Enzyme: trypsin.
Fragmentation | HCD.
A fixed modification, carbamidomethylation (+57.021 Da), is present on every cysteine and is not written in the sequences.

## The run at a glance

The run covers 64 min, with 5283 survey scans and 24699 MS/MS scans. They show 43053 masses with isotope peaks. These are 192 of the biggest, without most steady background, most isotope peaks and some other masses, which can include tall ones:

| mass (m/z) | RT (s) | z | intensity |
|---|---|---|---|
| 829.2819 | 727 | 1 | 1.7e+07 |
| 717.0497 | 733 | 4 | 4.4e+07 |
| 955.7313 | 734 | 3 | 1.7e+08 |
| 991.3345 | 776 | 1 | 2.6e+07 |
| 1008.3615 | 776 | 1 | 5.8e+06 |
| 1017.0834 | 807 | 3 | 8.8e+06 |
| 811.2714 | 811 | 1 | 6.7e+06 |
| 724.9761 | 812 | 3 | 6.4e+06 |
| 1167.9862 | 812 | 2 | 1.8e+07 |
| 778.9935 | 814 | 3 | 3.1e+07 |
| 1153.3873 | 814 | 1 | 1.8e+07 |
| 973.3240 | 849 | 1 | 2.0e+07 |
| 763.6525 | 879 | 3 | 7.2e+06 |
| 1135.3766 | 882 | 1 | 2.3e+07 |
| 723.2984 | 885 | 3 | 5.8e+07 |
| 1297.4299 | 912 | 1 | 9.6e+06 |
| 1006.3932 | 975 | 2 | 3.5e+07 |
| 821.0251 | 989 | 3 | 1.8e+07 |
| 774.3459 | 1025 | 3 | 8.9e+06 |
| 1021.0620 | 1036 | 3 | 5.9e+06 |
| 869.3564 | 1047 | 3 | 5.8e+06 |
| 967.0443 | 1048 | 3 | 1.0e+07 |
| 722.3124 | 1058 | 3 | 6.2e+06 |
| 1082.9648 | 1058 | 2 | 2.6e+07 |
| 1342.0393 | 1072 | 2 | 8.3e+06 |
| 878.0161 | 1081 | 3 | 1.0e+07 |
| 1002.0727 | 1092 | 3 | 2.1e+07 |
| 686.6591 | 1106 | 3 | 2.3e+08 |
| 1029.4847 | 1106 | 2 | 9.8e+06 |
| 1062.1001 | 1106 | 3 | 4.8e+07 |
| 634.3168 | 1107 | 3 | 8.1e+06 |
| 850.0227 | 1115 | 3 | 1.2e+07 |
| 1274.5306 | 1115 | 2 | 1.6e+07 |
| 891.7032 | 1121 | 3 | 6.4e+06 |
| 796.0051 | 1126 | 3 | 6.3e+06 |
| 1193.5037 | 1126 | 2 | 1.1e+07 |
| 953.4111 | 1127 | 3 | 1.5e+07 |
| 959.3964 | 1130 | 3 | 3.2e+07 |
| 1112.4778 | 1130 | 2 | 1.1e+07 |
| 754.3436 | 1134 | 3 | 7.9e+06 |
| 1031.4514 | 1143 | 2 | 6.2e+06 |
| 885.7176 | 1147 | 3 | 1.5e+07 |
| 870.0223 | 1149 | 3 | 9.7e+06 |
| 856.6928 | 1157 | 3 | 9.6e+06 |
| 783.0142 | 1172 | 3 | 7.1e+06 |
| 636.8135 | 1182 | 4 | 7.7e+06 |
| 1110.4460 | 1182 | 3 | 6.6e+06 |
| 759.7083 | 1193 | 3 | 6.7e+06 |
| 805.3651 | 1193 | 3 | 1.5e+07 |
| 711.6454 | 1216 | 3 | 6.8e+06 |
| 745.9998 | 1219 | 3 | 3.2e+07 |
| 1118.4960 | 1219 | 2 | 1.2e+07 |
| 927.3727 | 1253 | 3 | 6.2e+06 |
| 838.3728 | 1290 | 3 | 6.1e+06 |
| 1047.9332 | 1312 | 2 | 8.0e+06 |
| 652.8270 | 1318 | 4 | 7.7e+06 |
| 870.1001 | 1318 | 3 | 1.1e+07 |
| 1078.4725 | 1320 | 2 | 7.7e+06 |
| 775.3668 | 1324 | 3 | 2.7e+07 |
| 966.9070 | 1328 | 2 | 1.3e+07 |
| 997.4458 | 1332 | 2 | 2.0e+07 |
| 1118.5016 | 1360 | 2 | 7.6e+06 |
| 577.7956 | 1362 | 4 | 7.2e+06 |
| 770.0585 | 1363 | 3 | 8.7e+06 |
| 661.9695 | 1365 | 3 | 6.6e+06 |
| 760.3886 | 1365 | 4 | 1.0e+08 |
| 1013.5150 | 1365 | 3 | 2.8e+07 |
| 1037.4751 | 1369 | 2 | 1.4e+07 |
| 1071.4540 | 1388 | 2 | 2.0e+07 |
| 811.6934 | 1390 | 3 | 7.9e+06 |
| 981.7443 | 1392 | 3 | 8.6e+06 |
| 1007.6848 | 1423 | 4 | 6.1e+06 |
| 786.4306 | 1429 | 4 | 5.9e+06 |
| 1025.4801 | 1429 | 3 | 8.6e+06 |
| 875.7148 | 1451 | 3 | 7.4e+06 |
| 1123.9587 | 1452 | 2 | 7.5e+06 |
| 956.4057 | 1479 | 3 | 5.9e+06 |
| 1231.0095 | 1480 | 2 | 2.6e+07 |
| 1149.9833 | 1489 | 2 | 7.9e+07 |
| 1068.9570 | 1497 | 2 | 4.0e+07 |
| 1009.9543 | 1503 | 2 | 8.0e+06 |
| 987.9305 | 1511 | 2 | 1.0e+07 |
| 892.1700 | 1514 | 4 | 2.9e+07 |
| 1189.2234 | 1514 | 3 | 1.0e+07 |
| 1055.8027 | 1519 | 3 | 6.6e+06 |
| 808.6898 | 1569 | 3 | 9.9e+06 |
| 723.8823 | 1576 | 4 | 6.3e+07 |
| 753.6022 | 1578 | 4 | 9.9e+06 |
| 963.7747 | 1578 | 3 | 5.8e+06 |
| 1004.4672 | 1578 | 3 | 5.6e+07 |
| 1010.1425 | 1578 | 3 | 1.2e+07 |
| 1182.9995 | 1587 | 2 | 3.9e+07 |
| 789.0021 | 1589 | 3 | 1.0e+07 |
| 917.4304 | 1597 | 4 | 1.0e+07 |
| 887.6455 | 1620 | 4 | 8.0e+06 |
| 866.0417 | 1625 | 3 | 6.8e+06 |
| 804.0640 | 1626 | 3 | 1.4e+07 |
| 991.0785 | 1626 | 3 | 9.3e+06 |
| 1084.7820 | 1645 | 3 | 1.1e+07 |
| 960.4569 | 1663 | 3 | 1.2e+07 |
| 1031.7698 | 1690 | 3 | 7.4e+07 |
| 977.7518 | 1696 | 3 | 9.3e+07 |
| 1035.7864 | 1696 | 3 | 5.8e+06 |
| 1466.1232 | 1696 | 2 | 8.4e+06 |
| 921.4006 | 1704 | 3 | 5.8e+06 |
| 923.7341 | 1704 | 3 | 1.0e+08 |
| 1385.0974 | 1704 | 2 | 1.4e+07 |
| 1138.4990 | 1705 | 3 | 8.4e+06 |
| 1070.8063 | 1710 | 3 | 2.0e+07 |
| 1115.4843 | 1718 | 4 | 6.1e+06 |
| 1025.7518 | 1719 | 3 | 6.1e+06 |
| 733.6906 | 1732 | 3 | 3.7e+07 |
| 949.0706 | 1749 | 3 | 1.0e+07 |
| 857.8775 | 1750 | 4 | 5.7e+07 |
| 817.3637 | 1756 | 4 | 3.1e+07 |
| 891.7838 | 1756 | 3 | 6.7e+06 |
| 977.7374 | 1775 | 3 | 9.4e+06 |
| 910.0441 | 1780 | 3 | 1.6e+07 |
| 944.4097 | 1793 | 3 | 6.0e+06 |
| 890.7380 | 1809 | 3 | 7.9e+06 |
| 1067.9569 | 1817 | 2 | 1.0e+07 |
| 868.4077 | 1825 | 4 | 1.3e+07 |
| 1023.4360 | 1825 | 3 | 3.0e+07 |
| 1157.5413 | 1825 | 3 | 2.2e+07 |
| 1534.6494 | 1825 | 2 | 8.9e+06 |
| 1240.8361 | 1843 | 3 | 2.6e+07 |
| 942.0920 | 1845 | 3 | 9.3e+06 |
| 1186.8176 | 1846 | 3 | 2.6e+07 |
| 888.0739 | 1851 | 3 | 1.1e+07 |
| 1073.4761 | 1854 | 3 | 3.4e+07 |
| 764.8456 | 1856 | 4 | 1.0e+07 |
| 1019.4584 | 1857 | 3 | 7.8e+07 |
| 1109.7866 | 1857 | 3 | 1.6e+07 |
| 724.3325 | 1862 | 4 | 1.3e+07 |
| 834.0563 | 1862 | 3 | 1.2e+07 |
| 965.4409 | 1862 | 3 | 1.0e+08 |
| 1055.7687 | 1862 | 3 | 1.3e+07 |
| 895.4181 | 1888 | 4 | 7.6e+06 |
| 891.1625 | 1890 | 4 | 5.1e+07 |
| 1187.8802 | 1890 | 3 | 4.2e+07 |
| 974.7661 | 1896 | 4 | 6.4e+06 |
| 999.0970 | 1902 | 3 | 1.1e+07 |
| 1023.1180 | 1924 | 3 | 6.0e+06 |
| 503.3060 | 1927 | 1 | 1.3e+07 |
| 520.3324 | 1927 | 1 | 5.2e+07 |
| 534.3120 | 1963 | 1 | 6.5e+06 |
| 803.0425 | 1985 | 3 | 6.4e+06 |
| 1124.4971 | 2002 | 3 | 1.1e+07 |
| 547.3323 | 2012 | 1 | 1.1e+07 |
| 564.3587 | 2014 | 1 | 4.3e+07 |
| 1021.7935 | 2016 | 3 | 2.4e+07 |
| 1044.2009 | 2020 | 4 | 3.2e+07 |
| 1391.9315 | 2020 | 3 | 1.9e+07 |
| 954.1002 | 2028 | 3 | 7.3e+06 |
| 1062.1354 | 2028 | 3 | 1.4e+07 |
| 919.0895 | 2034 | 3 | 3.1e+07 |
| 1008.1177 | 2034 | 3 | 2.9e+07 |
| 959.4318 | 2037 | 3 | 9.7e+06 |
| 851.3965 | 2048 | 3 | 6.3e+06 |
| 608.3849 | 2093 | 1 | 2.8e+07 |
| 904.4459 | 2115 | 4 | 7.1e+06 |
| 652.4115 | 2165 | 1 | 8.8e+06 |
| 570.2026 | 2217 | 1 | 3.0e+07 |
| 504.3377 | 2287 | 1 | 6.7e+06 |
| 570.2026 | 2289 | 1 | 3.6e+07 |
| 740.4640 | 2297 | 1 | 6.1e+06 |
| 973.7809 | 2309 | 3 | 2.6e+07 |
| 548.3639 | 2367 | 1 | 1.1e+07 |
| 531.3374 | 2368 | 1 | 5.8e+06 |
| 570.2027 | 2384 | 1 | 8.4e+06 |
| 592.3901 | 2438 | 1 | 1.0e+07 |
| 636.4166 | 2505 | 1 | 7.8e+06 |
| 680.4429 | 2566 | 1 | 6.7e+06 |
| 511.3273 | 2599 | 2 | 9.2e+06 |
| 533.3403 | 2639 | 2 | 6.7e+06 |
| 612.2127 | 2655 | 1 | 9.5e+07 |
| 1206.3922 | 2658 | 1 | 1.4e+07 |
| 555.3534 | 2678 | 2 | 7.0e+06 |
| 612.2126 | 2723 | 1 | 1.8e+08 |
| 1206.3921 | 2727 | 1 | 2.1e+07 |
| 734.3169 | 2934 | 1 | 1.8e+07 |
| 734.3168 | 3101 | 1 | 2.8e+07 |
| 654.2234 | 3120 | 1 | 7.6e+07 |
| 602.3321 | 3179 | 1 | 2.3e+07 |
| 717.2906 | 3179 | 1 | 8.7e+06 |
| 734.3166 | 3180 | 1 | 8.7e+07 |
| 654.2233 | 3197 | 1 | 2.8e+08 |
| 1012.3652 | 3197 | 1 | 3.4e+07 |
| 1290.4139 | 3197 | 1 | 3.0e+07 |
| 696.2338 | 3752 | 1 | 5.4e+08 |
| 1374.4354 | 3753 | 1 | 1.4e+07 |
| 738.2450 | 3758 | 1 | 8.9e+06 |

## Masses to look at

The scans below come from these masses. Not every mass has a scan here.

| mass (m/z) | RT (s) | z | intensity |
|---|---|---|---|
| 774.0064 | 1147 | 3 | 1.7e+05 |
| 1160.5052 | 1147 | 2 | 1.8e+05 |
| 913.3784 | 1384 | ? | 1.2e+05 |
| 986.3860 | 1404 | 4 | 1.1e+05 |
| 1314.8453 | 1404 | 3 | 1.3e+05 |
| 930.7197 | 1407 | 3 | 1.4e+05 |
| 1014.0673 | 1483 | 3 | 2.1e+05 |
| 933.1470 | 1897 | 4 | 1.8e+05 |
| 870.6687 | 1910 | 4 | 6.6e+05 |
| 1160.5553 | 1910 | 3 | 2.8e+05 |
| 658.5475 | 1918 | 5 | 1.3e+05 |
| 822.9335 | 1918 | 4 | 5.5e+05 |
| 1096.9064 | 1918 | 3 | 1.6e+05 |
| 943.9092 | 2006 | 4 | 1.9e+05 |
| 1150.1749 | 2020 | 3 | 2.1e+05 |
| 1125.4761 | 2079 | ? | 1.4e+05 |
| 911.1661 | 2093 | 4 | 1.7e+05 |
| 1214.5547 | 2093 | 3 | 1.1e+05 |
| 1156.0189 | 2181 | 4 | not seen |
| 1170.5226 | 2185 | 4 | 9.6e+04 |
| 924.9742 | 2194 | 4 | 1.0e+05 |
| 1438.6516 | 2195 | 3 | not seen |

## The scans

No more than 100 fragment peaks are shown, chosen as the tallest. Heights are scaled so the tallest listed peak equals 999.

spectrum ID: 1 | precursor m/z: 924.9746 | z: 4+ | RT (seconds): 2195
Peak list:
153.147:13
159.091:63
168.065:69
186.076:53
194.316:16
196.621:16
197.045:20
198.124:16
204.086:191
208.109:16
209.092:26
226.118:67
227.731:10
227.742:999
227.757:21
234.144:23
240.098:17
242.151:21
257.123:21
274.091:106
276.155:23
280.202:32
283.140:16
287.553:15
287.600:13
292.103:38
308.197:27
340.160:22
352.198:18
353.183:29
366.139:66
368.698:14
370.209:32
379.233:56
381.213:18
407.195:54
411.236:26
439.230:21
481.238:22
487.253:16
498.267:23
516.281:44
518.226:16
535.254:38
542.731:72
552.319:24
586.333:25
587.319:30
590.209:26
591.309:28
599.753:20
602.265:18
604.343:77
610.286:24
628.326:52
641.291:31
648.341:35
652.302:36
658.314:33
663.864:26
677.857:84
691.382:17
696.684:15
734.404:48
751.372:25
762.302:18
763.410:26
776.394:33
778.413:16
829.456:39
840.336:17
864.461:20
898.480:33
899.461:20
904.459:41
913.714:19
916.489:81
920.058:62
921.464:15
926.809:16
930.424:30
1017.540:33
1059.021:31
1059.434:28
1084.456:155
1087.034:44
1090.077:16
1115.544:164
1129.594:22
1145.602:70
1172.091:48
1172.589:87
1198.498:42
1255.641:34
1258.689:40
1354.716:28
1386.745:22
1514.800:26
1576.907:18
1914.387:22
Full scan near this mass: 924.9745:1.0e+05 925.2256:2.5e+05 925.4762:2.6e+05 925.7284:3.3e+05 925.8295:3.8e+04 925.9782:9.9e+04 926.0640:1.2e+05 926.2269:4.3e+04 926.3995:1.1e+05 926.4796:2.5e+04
First choice: QPPPLAPQSPQGGVLGGGSSNQQQQIQLQQLQMEK [0.99]
Ion assignments: y2 at 276.155; y3 at 407.195; y4 at 535.254; y5 at 648.341; y6 at 776.394; y7 at 904.459; y8 at 1017.540; y9 at 1145.602; y10 at 1258.689; y11 at 1386.745; y12 at 1514.800; y19^2 at 1087.034; y20^2 at 1115.544; y21^2 at 1172.091; b2 at 226.118; b6 at 604.343; b8 at 829.456; b9 at 916.489; b13 at 1255.641; b14 at 1354.716; y4-NH3 at 518.226; b2-H2O at 208.109; b2-NH3 at 209.092; b5-NH3 at 516.281; b6-H2O at 586.333; b6-NH3 at 587.319; b9-H2O at 898.480; b9-NH3 at 899.461; a2 at 198.124; internal-PQG at 283.140; internal-PPL at 308.197; internal-PQGG at 340.160; internal-QQI at 370.209; internal-PPLA at 379.233; internal-PQGGV at 439.230; internal-QQQI at 498.267; y21^2 M+1 at 1172.589
Likely co-fragmented peptide: TSQQNVSNASEGSTWNPFDDDNFSK, 3+, precursor 925.73. Ions: y2 at 234.144; y3 at 381.213; y5 at 610.286; b6 at 658.314; y7 at 840.336; b9 at 930.424; y9 at 1084.456; y10 at 1198.498

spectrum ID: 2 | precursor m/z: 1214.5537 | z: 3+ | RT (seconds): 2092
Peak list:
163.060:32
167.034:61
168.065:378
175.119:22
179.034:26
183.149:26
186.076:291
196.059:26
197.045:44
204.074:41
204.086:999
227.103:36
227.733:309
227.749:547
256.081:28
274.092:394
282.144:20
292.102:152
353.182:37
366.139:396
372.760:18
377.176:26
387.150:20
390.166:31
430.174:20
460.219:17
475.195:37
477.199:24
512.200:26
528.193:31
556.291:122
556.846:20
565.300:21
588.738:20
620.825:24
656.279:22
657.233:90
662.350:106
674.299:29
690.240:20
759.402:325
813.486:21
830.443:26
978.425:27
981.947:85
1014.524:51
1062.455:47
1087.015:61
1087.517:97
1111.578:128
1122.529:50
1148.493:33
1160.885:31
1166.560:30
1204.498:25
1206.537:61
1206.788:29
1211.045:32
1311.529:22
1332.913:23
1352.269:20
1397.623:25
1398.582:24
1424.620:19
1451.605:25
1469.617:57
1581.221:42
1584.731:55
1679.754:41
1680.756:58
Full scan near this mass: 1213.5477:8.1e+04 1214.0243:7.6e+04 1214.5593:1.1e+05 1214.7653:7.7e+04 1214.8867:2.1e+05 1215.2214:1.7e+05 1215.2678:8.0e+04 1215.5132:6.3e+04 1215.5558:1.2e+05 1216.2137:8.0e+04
First choice: MSNAAPSSDSSLYSAPLPEYSSCQPPSAPPPSYAK [0.90]
Ion assignments: y5 at 565.300; y6 at 662.350; y7 at 759.402; y8 at 830.443; y10 at 1014.524; y11 at 1111.578; y11^2 at 556.291; y18^2 at 981.947; y20^2 at 1087.015; y21^2 at 1122.529; b5 at 475.195; b12 at 1148.493; b14 at 1398.582; b15 at 1469.617; b17 at 1679.754; b15-H2O at 1451.605; y20^2 M+1 at 1087.517; b17 M+1 at 1680.756

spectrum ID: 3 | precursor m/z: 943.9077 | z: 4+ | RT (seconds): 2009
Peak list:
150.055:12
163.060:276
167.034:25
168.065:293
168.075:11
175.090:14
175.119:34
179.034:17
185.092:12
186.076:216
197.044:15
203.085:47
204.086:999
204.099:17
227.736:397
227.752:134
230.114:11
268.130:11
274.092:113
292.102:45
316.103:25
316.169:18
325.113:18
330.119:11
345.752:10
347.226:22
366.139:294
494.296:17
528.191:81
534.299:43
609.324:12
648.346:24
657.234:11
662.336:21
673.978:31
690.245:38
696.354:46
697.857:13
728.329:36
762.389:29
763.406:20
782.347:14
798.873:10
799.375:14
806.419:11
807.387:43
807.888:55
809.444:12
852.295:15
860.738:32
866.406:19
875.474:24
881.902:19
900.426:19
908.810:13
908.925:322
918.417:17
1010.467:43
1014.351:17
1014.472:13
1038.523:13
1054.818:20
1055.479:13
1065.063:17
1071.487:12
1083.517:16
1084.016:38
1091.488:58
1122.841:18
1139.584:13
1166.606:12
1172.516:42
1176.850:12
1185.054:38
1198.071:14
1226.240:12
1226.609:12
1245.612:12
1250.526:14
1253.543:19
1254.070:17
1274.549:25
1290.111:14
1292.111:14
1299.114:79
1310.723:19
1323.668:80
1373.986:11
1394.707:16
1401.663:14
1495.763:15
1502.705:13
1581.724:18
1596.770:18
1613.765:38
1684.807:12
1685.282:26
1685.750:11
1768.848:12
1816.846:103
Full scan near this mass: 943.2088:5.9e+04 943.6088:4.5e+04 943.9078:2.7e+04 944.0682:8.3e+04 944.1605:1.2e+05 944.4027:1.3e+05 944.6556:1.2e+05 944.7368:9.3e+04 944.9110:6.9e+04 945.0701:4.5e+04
First choice: no confident match

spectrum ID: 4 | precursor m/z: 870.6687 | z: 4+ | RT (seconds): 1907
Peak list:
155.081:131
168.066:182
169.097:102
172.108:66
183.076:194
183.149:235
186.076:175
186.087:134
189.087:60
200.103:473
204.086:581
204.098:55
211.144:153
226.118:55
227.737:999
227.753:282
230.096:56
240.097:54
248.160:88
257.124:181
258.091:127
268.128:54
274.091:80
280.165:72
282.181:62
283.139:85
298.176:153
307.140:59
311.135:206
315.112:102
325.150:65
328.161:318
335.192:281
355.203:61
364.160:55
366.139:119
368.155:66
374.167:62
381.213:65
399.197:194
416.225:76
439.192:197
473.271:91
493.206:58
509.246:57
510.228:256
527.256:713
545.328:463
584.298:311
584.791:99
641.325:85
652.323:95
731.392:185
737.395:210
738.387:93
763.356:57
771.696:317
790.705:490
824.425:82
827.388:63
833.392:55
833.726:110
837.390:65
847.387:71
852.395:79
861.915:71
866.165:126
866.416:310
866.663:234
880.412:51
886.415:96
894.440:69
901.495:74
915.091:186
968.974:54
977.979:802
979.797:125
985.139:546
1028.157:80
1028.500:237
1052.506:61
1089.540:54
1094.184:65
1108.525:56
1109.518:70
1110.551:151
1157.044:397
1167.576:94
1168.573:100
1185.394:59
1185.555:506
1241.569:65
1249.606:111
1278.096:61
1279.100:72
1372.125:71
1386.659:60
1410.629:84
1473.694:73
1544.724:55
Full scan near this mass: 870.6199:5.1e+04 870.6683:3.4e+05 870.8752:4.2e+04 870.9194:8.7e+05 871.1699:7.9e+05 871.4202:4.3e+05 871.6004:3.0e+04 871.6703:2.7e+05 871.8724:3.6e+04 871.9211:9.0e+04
First choice: AQGAAQPLSTGQGPCTPALEASHCSTGLGEPISTK [0.99]
Ion assignments: y2 at 248.160; y3 at 335.192; y5 at 545.328; y7 at 731.392; y9 at 901.495; y12 at 1249.606; y13 at 1386.659; y14 at 1473.694; y15 at 1544.724; y16^2 at 837.390; y19^2 at 977.979; y19^3 at 652.323; y20^2 at 1028.500; y21^2 at 1108.525; y22^2 at 1157.044; y22^3 at 771.696; y23^2 at 1185.555; y23^3 at 790.705; y24^3 at 833.392; y25^2 at 1278.096; y25^3 at 852.395; y27^2 at 1372.125; y27^3 at 915.091; y29^3 at 985.139; y33^3 at 1094.184; b2 at 200.103; b3 at 257.124; b4 at 328.161; b5 at 399.197; b6 at 527.256; b8 at 737.395; b9 at 824.425; b12 at 1110.551; b13 at 1167.576; y19-H2O^2 at 968.974; b2-NH3 at 183.076; b3-NH3 at 240.097; b4-NH3 at 311.135; b6-H2O at 509.246; b6-NH3 at 510.228; a2 at 172.108; p-H2O^4 at 866.165; p-NH3^4 at 866.416; internal-GP at 155.081; internal-PA at 169.097; internal-PL-CO at 183.149; internal-QG at 186.087; internal-ST at 189.087; internal-PL at 211.144; internal-QP at 226.118; internal-PC-CO at 230.096; internal-PC at 258.091; internal-PLS-H2O at 280.165; internal-PAL at 282.181; internal-QGP at 283.139; internal-PLS at 298.176; internal-GPC at 315.112; internal-STGQ at 374.167; y24^3 M+1 at 833.726; p-NH3^4 M+1 at 866.663; b13 M+1 at 1168.573

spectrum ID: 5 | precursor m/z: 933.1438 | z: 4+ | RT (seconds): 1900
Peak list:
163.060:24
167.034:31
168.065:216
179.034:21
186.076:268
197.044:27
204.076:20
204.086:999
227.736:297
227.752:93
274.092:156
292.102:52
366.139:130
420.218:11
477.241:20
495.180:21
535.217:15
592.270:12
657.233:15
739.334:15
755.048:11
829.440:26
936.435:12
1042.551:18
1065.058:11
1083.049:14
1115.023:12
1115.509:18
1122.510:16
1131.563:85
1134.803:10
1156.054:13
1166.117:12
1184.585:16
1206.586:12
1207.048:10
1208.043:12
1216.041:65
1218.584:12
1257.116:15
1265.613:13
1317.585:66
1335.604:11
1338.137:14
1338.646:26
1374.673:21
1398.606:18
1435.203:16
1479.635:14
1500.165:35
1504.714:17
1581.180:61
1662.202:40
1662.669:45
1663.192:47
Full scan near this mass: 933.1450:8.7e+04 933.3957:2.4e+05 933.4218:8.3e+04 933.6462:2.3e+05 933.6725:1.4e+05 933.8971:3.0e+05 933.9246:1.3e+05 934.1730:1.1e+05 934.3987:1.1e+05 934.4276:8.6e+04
First choice: AMNSSSFEGVSGHVVFDASGSR carrying about 1502 Da of N-glycan of unsettled composition [0.90]
Ion assignments: y5 at 477.241; y6 at 592.270; y7 at 739.334; y11 at 1131.563; y12 at 1218.584; y14 at 1374.673; HexNAc-2H2O at 168.065; HexNAc-H2O at 186.076; HexNAc at 204.086; HexHexNAc at 366.139; Y1^2 at 1216.041; Y2^2 at 1317.585; Y3^2 at 1398.606; Y4^2 at 1479.635

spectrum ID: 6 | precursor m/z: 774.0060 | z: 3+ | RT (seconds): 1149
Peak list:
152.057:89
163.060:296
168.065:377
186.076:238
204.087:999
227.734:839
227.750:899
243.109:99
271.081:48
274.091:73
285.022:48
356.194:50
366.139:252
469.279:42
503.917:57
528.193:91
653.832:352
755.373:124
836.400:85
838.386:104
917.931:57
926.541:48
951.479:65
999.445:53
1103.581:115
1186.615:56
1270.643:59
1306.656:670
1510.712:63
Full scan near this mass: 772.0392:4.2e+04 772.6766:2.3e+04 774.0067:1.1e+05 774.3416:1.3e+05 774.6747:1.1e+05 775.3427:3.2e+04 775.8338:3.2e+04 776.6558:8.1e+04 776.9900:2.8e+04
First choice: GGQILTGN[+1216.4229]STR [0.90]
Ion assignments: b3 at 243.109; b4 at 356.194; b5 at 469.279; HexNAc-2H2O at 168.065; HexNAc-H2O at 186.076; HexNAc at 204.087; HexHexNAc at 366.139; Y2^3 at 503.917; Hex2HexNAc at 528.193; Y1^2 at 653.832; Y2^2 at 755.373; Y3^2 at 836.400; Y0 at 1103.581; Y1 at 1306.656

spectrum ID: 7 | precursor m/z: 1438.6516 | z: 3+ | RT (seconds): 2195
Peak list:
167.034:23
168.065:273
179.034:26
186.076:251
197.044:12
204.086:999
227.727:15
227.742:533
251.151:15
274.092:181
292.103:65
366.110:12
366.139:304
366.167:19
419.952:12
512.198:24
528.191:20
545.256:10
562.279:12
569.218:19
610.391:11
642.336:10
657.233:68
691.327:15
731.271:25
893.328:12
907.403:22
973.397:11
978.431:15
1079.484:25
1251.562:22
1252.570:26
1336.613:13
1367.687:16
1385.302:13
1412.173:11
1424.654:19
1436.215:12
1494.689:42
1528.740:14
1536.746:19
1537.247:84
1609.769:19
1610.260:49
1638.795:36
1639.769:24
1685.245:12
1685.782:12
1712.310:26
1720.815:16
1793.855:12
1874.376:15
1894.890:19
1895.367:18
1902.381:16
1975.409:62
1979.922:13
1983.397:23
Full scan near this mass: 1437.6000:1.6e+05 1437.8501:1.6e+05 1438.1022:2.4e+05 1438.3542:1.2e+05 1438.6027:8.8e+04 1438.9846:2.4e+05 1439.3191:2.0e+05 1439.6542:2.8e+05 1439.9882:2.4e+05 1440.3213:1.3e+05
First choice: LHPNVTLDGESLVATATATASEEQEGTK with an N-glycan of about 1445 Da, composition not settled [0.90]
Ion assignments: y5 at 562.279; y6 at 691.327; y8 at 907.403; y9 at 978.431; y10 at 1079.484; y12 at 1251.562; y15 at 1494.689; y18 at 1793.855; y20 at 1979.922; b2 at 251.151; y5-NH3 at 545.256; HexNAc-2H2O at 168.065; HexNAc-H2O at 186.076; HexNAc at 204.086; HexHexNAc at 366.139; HexHexNAcFuc at 512.198; Hex2HexNAc at 528.191; Y1^2 at 1536.746; Y1+Fuc^2 at 1609.769; y12 M+1 at 1252.570; Y1+Fuc^2 M+1 at 1610.260

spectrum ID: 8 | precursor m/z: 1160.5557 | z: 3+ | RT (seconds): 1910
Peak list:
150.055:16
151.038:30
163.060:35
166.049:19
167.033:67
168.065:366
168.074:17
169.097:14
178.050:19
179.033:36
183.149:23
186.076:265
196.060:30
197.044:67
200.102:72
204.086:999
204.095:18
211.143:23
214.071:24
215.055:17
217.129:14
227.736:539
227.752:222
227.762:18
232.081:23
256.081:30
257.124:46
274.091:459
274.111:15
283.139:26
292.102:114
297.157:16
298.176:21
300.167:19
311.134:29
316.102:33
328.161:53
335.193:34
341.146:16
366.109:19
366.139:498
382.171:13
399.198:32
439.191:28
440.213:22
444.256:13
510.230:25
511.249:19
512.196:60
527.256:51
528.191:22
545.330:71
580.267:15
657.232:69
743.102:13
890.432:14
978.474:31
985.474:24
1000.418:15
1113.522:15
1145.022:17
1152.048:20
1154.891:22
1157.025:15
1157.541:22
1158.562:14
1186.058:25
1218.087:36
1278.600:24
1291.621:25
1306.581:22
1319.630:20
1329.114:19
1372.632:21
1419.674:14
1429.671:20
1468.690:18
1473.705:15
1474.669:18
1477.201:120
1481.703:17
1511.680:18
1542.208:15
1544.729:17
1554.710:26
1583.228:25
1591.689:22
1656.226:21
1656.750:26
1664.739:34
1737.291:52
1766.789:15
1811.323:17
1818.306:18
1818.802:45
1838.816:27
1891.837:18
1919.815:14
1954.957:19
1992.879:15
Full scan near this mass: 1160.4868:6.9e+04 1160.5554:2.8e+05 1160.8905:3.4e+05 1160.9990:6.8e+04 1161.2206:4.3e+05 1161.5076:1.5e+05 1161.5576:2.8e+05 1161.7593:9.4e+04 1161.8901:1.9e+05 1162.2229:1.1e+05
The same neutral mass as scan 4, in a different charge state and at about the same time. Recurring here: scan 4's b3, b4, b5, b6, y3, y5, y14 and y15.
First choice: AQGAAQPLSTGQGPCTPALEASHCSTGLGEPISTK [0.90]
Ion assignments: y3 at 335.193; y5 at 545.330; y14 at 1473.705; y15 at 1544.729; y19 at 1954.957; y29^2 at 1477.201; b2 at 200.102; b3 at 257.124; b4 at 328.161; b5 at 399.198; b6 at 527.256; y16-NH3 at 1656.750; y26-H2O^2 at 1319.630; y28-H2O^2 at 1419.674; y29-NH3^2 at 1468.690; b4-NH3 at 311.134; b5-NH3 at 382.171; b6-NH3 at 510.230; a4 at 300.167; p-NH3^3 at 1154.891

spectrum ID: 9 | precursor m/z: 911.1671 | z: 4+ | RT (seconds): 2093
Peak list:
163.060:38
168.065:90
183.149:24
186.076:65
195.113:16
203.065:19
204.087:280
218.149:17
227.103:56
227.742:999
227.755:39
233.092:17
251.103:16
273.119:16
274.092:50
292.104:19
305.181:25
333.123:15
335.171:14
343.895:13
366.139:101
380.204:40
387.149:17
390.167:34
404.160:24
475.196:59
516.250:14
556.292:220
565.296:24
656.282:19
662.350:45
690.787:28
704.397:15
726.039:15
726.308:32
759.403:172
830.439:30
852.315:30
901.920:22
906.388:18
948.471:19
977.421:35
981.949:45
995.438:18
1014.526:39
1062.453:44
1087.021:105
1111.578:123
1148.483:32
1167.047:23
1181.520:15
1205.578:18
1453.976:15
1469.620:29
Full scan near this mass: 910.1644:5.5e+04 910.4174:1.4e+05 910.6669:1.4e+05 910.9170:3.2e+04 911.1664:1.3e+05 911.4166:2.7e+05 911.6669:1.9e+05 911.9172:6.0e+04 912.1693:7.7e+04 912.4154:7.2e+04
Same neutral mass as scan 2, at another charge and at about the same time. Shared peaks include scan 2's y6, y7, y8, y10, y11, y11^2, y18^2 and y20^2.
First choice: MSNAAPSSDSSLYSAPLPEYSSCQPPSAPPPSYAK [0.90]
Ion assignments: y2 at 218.149; y5 at 565.296; y6 at 662.350; y7 at 759.403; y7^2 at 380.204; y8 at 830.439; y10 at 1014.526; y11 at 1111.578; y11^2 at 556.292; y18^2 at 981.949; y20^2 at 1087.021; b3 at 333.123; b4 at 404.160; b5 at 475.196; b12 at 1148.483; b15 at 1469.620; internal-SNA at 273.119; internal-PSSD at 387.149; internal-PEY at 390.167

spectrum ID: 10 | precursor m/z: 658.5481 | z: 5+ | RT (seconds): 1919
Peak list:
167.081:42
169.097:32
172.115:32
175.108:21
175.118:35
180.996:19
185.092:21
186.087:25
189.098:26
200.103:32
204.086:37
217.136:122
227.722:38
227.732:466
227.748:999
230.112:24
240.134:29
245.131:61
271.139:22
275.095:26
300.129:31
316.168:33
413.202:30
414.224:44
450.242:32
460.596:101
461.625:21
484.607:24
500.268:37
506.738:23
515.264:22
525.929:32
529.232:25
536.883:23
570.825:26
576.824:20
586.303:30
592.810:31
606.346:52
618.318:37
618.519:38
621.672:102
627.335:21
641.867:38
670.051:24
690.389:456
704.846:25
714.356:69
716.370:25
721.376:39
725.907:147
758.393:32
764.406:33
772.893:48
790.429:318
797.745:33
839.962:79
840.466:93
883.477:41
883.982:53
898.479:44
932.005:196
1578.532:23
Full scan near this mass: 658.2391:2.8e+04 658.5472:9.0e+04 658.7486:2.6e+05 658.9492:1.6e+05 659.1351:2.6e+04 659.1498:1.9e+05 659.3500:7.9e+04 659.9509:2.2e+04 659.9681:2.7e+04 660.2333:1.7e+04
First choice: MLAAQAQLATQGGGQPSVEAPAAPRPTATQLTR [0.98]
Ion assignments: y1 at 175.118; y10^2 at 570.825; y11^2 at 606.346; y12^2 at 641.867; y13^2 at 690.389; y13^3 at 460.596; y14^2 at 725.907; y16^2 at 839.962; y17^2 at 883.477; y18^2 at 932.005; y18^3 at 621.672; y22^3 at 721.376; y24^3 at 797.745; b2 at 245.131; b3 at 316.168; b5 at 515.264; b6 at 586.303; b7 at 714.356; b9 at 898.479; a2 at 217.136; internal-PS-H2O at 167.081; internal-AP at 169.097; internal-PS at 185.092; internal-QG at 186.087; internal-AQ at 200.103; internal-TQ at 230.112; internal-APA at 240.134; internal-AAQ at 271.139; internal-QGGG at 300.129; internal-PSVE at 413.202; y16^2 M+1 at 840.466; y17^2 M+1 at 883.982

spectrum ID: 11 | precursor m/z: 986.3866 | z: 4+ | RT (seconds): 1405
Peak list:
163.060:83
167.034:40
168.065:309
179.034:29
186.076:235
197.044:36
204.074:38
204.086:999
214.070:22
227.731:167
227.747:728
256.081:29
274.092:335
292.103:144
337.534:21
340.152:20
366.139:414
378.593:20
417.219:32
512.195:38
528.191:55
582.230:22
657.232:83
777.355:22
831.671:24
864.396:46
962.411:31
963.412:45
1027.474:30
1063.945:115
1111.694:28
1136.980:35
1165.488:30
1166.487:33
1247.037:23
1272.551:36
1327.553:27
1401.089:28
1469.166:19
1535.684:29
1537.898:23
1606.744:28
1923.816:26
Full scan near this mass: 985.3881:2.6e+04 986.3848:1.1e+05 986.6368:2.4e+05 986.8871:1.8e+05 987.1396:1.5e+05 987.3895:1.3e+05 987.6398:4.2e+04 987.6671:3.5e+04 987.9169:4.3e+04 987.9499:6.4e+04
First choice: N[+2018.7084]ASSEYSGTYSCTVQNR [0.90]
Ion assignments: y3 at 417.219; y6 at 777.355; y7 at 864.396; y8 at 1027.474; y11 at 1272.551; HexNAc-2H2O at 168.065; HexNAc-H2O at 186.076; HexNAc at 204.086; NeuAc-H2O at 274.092; NeuAc at 292.103; HexHexNAc at 366.139; HexHexNAcFuc at 512.195; Hex2HexNAc at 528.191; HexHexNAcNeuAc at 657.232; Y0^2 at 962.411; Y1^2 at 1063.945; Y1+Fuc^2 at 1136.980; Y2^2 at 1165.488; Y4^2 at 1327.553; Y0 at 1923.816

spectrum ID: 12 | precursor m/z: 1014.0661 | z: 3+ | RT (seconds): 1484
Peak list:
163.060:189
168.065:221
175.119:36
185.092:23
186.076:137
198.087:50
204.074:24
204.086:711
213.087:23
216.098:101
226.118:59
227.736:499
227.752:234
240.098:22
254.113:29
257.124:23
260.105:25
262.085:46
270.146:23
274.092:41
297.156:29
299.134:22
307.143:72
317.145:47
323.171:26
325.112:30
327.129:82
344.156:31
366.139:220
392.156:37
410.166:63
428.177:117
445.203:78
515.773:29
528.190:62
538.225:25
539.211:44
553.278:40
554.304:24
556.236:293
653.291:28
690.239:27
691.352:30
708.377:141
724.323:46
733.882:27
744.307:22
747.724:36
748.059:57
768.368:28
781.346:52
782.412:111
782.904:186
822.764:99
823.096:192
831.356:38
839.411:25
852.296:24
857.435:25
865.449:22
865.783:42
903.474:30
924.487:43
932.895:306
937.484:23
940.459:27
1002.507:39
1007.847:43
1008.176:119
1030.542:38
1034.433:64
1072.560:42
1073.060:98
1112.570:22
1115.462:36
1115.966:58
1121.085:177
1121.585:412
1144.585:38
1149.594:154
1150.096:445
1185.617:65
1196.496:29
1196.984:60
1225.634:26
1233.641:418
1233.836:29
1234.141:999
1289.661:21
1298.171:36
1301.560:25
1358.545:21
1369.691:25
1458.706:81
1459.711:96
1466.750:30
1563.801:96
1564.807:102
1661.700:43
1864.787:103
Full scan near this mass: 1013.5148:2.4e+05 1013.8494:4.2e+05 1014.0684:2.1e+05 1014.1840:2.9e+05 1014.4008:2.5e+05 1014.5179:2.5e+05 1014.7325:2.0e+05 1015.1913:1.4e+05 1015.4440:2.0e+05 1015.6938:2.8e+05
First choice: TCVSN[+1378.4757]CTASQFVCK [0.90]
Ion assignments: y2 at 307.143; y4 at 553.278; y6 at 768.368; y7 at 839.411; y8 at 940.459; y11 at 1301.560; b2 at 262.085; y10-H2O at 1196.496; HexNAc-2H2O at 168.065; HexNAc-H2O at 186.076; HexNAc at 204.086; HexHexNAc at 366.139; Hex2HexNAc at 528.190; Y0^2 at 831.356; Y1^2 at 932.895; Y2^2 at 1034.433; Y3^2 at 1115.462; Y0 at 1661.700; Y1 at 1864.787; Y3^2 M+1 at 1115.966

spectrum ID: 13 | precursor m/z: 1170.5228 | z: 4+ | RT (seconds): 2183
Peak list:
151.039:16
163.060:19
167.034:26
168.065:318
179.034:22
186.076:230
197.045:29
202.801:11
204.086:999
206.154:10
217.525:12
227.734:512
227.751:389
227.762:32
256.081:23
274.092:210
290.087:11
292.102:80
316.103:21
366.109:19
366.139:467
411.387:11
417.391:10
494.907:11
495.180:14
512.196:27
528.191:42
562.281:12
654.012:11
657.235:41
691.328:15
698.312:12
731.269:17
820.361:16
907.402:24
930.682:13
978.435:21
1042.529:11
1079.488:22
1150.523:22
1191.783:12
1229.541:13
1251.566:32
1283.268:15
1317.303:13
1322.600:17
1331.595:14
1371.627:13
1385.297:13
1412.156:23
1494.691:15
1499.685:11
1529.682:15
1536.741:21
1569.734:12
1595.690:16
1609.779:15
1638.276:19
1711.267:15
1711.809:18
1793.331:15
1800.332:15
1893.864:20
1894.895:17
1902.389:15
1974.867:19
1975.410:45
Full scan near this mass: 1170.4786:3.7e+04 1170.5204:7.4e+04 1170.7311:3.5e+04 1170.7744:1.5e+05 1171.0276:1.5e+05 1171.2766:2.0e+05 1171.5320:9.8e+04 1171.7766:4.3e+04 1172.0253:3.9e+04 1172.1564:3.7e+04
First choice: LHPNVTLDGESLVATATATASEEQEGTK plus an N-glycan near 1810 Da; its composition is open [0.90]
Ion assignments: y5 at 562.281; y6 at 691.328; y7 at 820.361; y8 at 907.402; y9 at 978.435; y10 at 1079.488; y11 at 1150.523; y12 at 1251.566; y13 at 1322.600; y15 at 1494.691; HexNAc-2H2O at 168.065; HexNAc-H2O at 186.076; HexNAc at 204.086; HexHexNAc at 366.139; HexHexNAcFuc at 512.196; Hex2HexNAc at 528.191; Y1^2 at 1536.741; Y1+Fuc^2 at 1609.779; Y2^2 at 1638.276; Y4^2 at 1800.332

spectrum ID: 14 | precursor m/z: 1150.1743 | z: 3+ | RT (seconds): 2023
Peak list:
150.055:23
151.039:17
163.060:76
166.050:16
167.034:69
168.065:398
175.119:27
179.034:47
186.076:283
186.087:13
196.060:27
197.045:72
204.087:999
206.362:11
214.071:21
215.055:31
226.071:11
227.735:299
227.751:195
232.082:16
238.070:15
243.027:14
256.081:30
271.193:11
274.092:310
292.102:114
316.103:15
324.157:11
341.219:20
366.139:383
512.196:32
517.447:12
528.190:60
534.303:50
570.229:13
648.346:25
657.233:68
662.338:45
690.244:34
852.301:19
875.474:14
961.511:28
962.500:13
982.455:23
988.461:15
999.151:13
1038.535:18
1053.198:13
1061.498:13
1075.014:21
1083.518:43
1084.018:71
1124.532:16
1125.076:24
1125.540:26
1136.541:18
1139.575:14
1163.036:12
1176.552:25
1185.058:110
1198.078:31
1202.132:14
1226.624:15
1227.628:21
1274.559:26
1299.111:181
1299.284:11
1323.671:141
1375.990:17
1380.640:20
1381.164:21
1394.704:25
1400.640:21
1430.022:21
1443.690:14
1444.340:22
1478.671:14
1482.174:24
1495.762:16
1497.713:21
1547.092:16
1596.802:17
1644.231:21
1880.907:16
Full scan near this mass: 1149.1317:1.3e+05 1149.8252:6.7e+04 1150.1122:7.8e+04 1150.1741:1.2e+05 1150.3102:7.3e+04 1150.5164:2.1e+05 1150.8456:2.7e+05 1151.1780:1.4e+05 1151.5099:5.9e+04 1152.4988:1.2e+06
First choice: none found

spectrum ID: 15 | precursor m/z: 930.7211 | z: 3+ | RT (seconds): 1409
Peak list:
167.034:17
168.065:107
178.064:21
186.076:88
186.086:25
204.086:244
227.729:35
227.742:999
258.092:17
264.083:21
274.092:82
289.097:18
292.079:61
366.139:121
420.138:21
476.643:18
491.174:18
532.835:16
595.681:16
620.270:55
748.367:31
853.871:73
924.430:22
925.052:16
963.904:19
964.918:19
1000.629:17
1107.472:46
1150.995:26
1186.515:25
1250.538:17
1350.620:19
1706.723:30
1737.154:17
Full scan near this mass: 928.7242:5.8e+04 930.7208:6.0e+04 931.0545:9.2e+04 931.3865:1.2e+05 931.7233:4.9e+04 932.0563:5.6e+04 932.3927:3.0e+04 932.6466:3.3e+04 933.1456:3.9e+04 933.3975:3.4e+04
First choice: MCQASGTQGYPCEGTGEEVKPCSEK [0.90]
Ion assignments: y5 at 620.270; y6 at 748.367; y15 at 1706.723; y15^2 at 853.871; y17^2 at 963.904; b2 at 292.079; b3 at 420.138; b4 at 491.174; a2 at 264.083; p-NH3^3 at 925.052

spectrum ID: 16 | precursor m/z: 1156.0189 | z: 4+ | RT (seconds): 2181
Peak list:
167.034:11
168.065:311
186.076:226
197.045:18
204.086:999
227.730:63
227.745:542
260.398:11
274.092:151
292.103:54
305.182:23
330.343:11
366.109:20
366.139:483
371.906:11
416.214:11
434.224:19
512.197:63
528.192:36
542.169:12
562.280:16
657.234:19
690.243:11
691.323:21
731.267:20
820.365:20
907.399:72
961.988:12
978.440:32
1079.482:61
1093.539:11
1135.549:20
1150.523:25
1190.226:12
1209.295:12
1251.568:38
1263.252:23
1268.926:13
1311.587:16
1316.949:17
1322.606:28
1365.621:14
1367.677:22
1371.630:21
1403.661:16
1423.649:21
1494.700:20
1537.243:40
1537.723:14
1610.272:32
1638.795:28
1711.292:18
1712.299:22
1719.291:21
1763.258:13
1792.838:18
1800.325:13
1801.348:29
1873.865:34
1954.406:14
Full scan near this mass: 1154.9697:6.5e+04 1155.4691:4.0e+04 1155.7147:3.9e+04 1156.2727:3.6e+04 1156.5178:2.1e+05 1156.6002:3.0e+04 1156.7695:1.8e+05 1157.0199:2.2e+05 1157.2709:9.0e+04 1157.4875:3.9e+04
First choice: LHPNVTLDGESLVATATATASEEQEGTK carrying about 1752 Da of N-glycan of unsettled composition [0.90]
Ion assignments: y3 at 305.182; y4 at 434.224; y5 at 562.280; y6 at 691.323; y7 at 820.365; y8 at 907.399; y9 at 978.440; y10 at 1079.482; y11 at 1150.523; y12 at 1251.568; y13 at 1322.606; y14 at 1423.649; y15 at 1494.700; y4-H2O at 416.214; HexNAc-2H2O at 168.065; HexNAc-H2O at 186.076; HexNAc at 204.086; NeuAc-H2O at 274.092; NeuAc at 292.103; HexHexNAc at 366.139; Hex2HexNAc at 528.192; HexHexNAcNeuAc at 657.234; Y3^2 at 1719.291; Y4^2 at 1800.325

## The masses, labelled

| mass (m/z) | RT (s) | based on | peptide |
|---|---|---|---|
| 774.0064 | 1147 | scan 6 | GGQILTGN[+1216.4229]STR |
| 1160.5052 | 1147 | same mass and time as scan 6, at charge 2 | GGQILTGN[+1216.4229]STR |
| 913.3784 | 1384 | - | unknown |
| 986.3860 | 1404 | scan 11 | N[+2018.7084]ASSEYSGTYSCTVQNR |
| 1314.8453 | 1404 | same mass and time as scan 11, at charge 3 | N[+2018.7084]ASSEYSGTYSCTVQNR |
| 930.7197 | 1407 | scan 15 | MCQASGTQGYPCEGTGEEVKPCSEK |
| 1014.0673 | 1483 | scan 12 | TCVSN[+1378.4757]CTASQFVCK |
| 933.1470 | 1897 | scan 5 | AMNSSSFEGVSGHVVFDASGSR plus an N-glycan near 1502 Da; its composition is open |
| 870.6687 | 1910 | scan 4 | AQGAAQPLSTGQGPCTPALEASHCSTGLGEPISTK |
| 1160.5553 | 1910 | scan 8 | AQGAAQPLSTGQGPCTPALEASHCSTGLGEPISTK |
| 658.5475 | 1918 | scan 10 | MLAAQAQLATQGGGQPSVEAPAAPRPTATQLTR |
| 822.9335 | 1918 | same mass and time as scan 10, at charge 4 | MLAAQAQLATQGGGQPSVEAPAAPRPTATQLTR |
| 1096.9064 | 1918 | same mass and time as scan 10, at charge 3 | MLAAQAQLATQGGGQPSVEAPAAPRPTATQLTR |
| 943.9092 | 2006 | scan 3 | unknown |
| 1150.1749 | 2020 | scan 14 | unknown |
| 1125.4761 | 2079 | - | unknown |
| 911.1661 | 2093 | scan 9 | MSNAAPSSDSSLYSAPLPEYSSCQPPSAPPPSYAK |
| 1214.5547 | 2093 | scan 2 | MSNAAPSSDSSLYSAPLPEYSSCQPPSAPPPSYAK |
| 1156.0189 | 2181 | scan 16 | LHPNVTLDGESLVATATATASEEQEGTK carrying about 1752 Da of N-glycan of unsettled composition |
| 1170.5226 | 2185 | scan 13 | LHPNVTLDGESLVATATATASEEQEGTK plus an N-glycan near 1810 Da; its composition is open |
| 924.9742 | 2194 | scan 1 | QPPPLAPQSPQGGVLGGGSSNQQQQIQLQQLQMEK |
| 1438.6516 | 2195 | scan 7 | LHPNVTLDGESLVATATATASEEQEGTK plus an N-glycan near 1445 Da; its composition is open |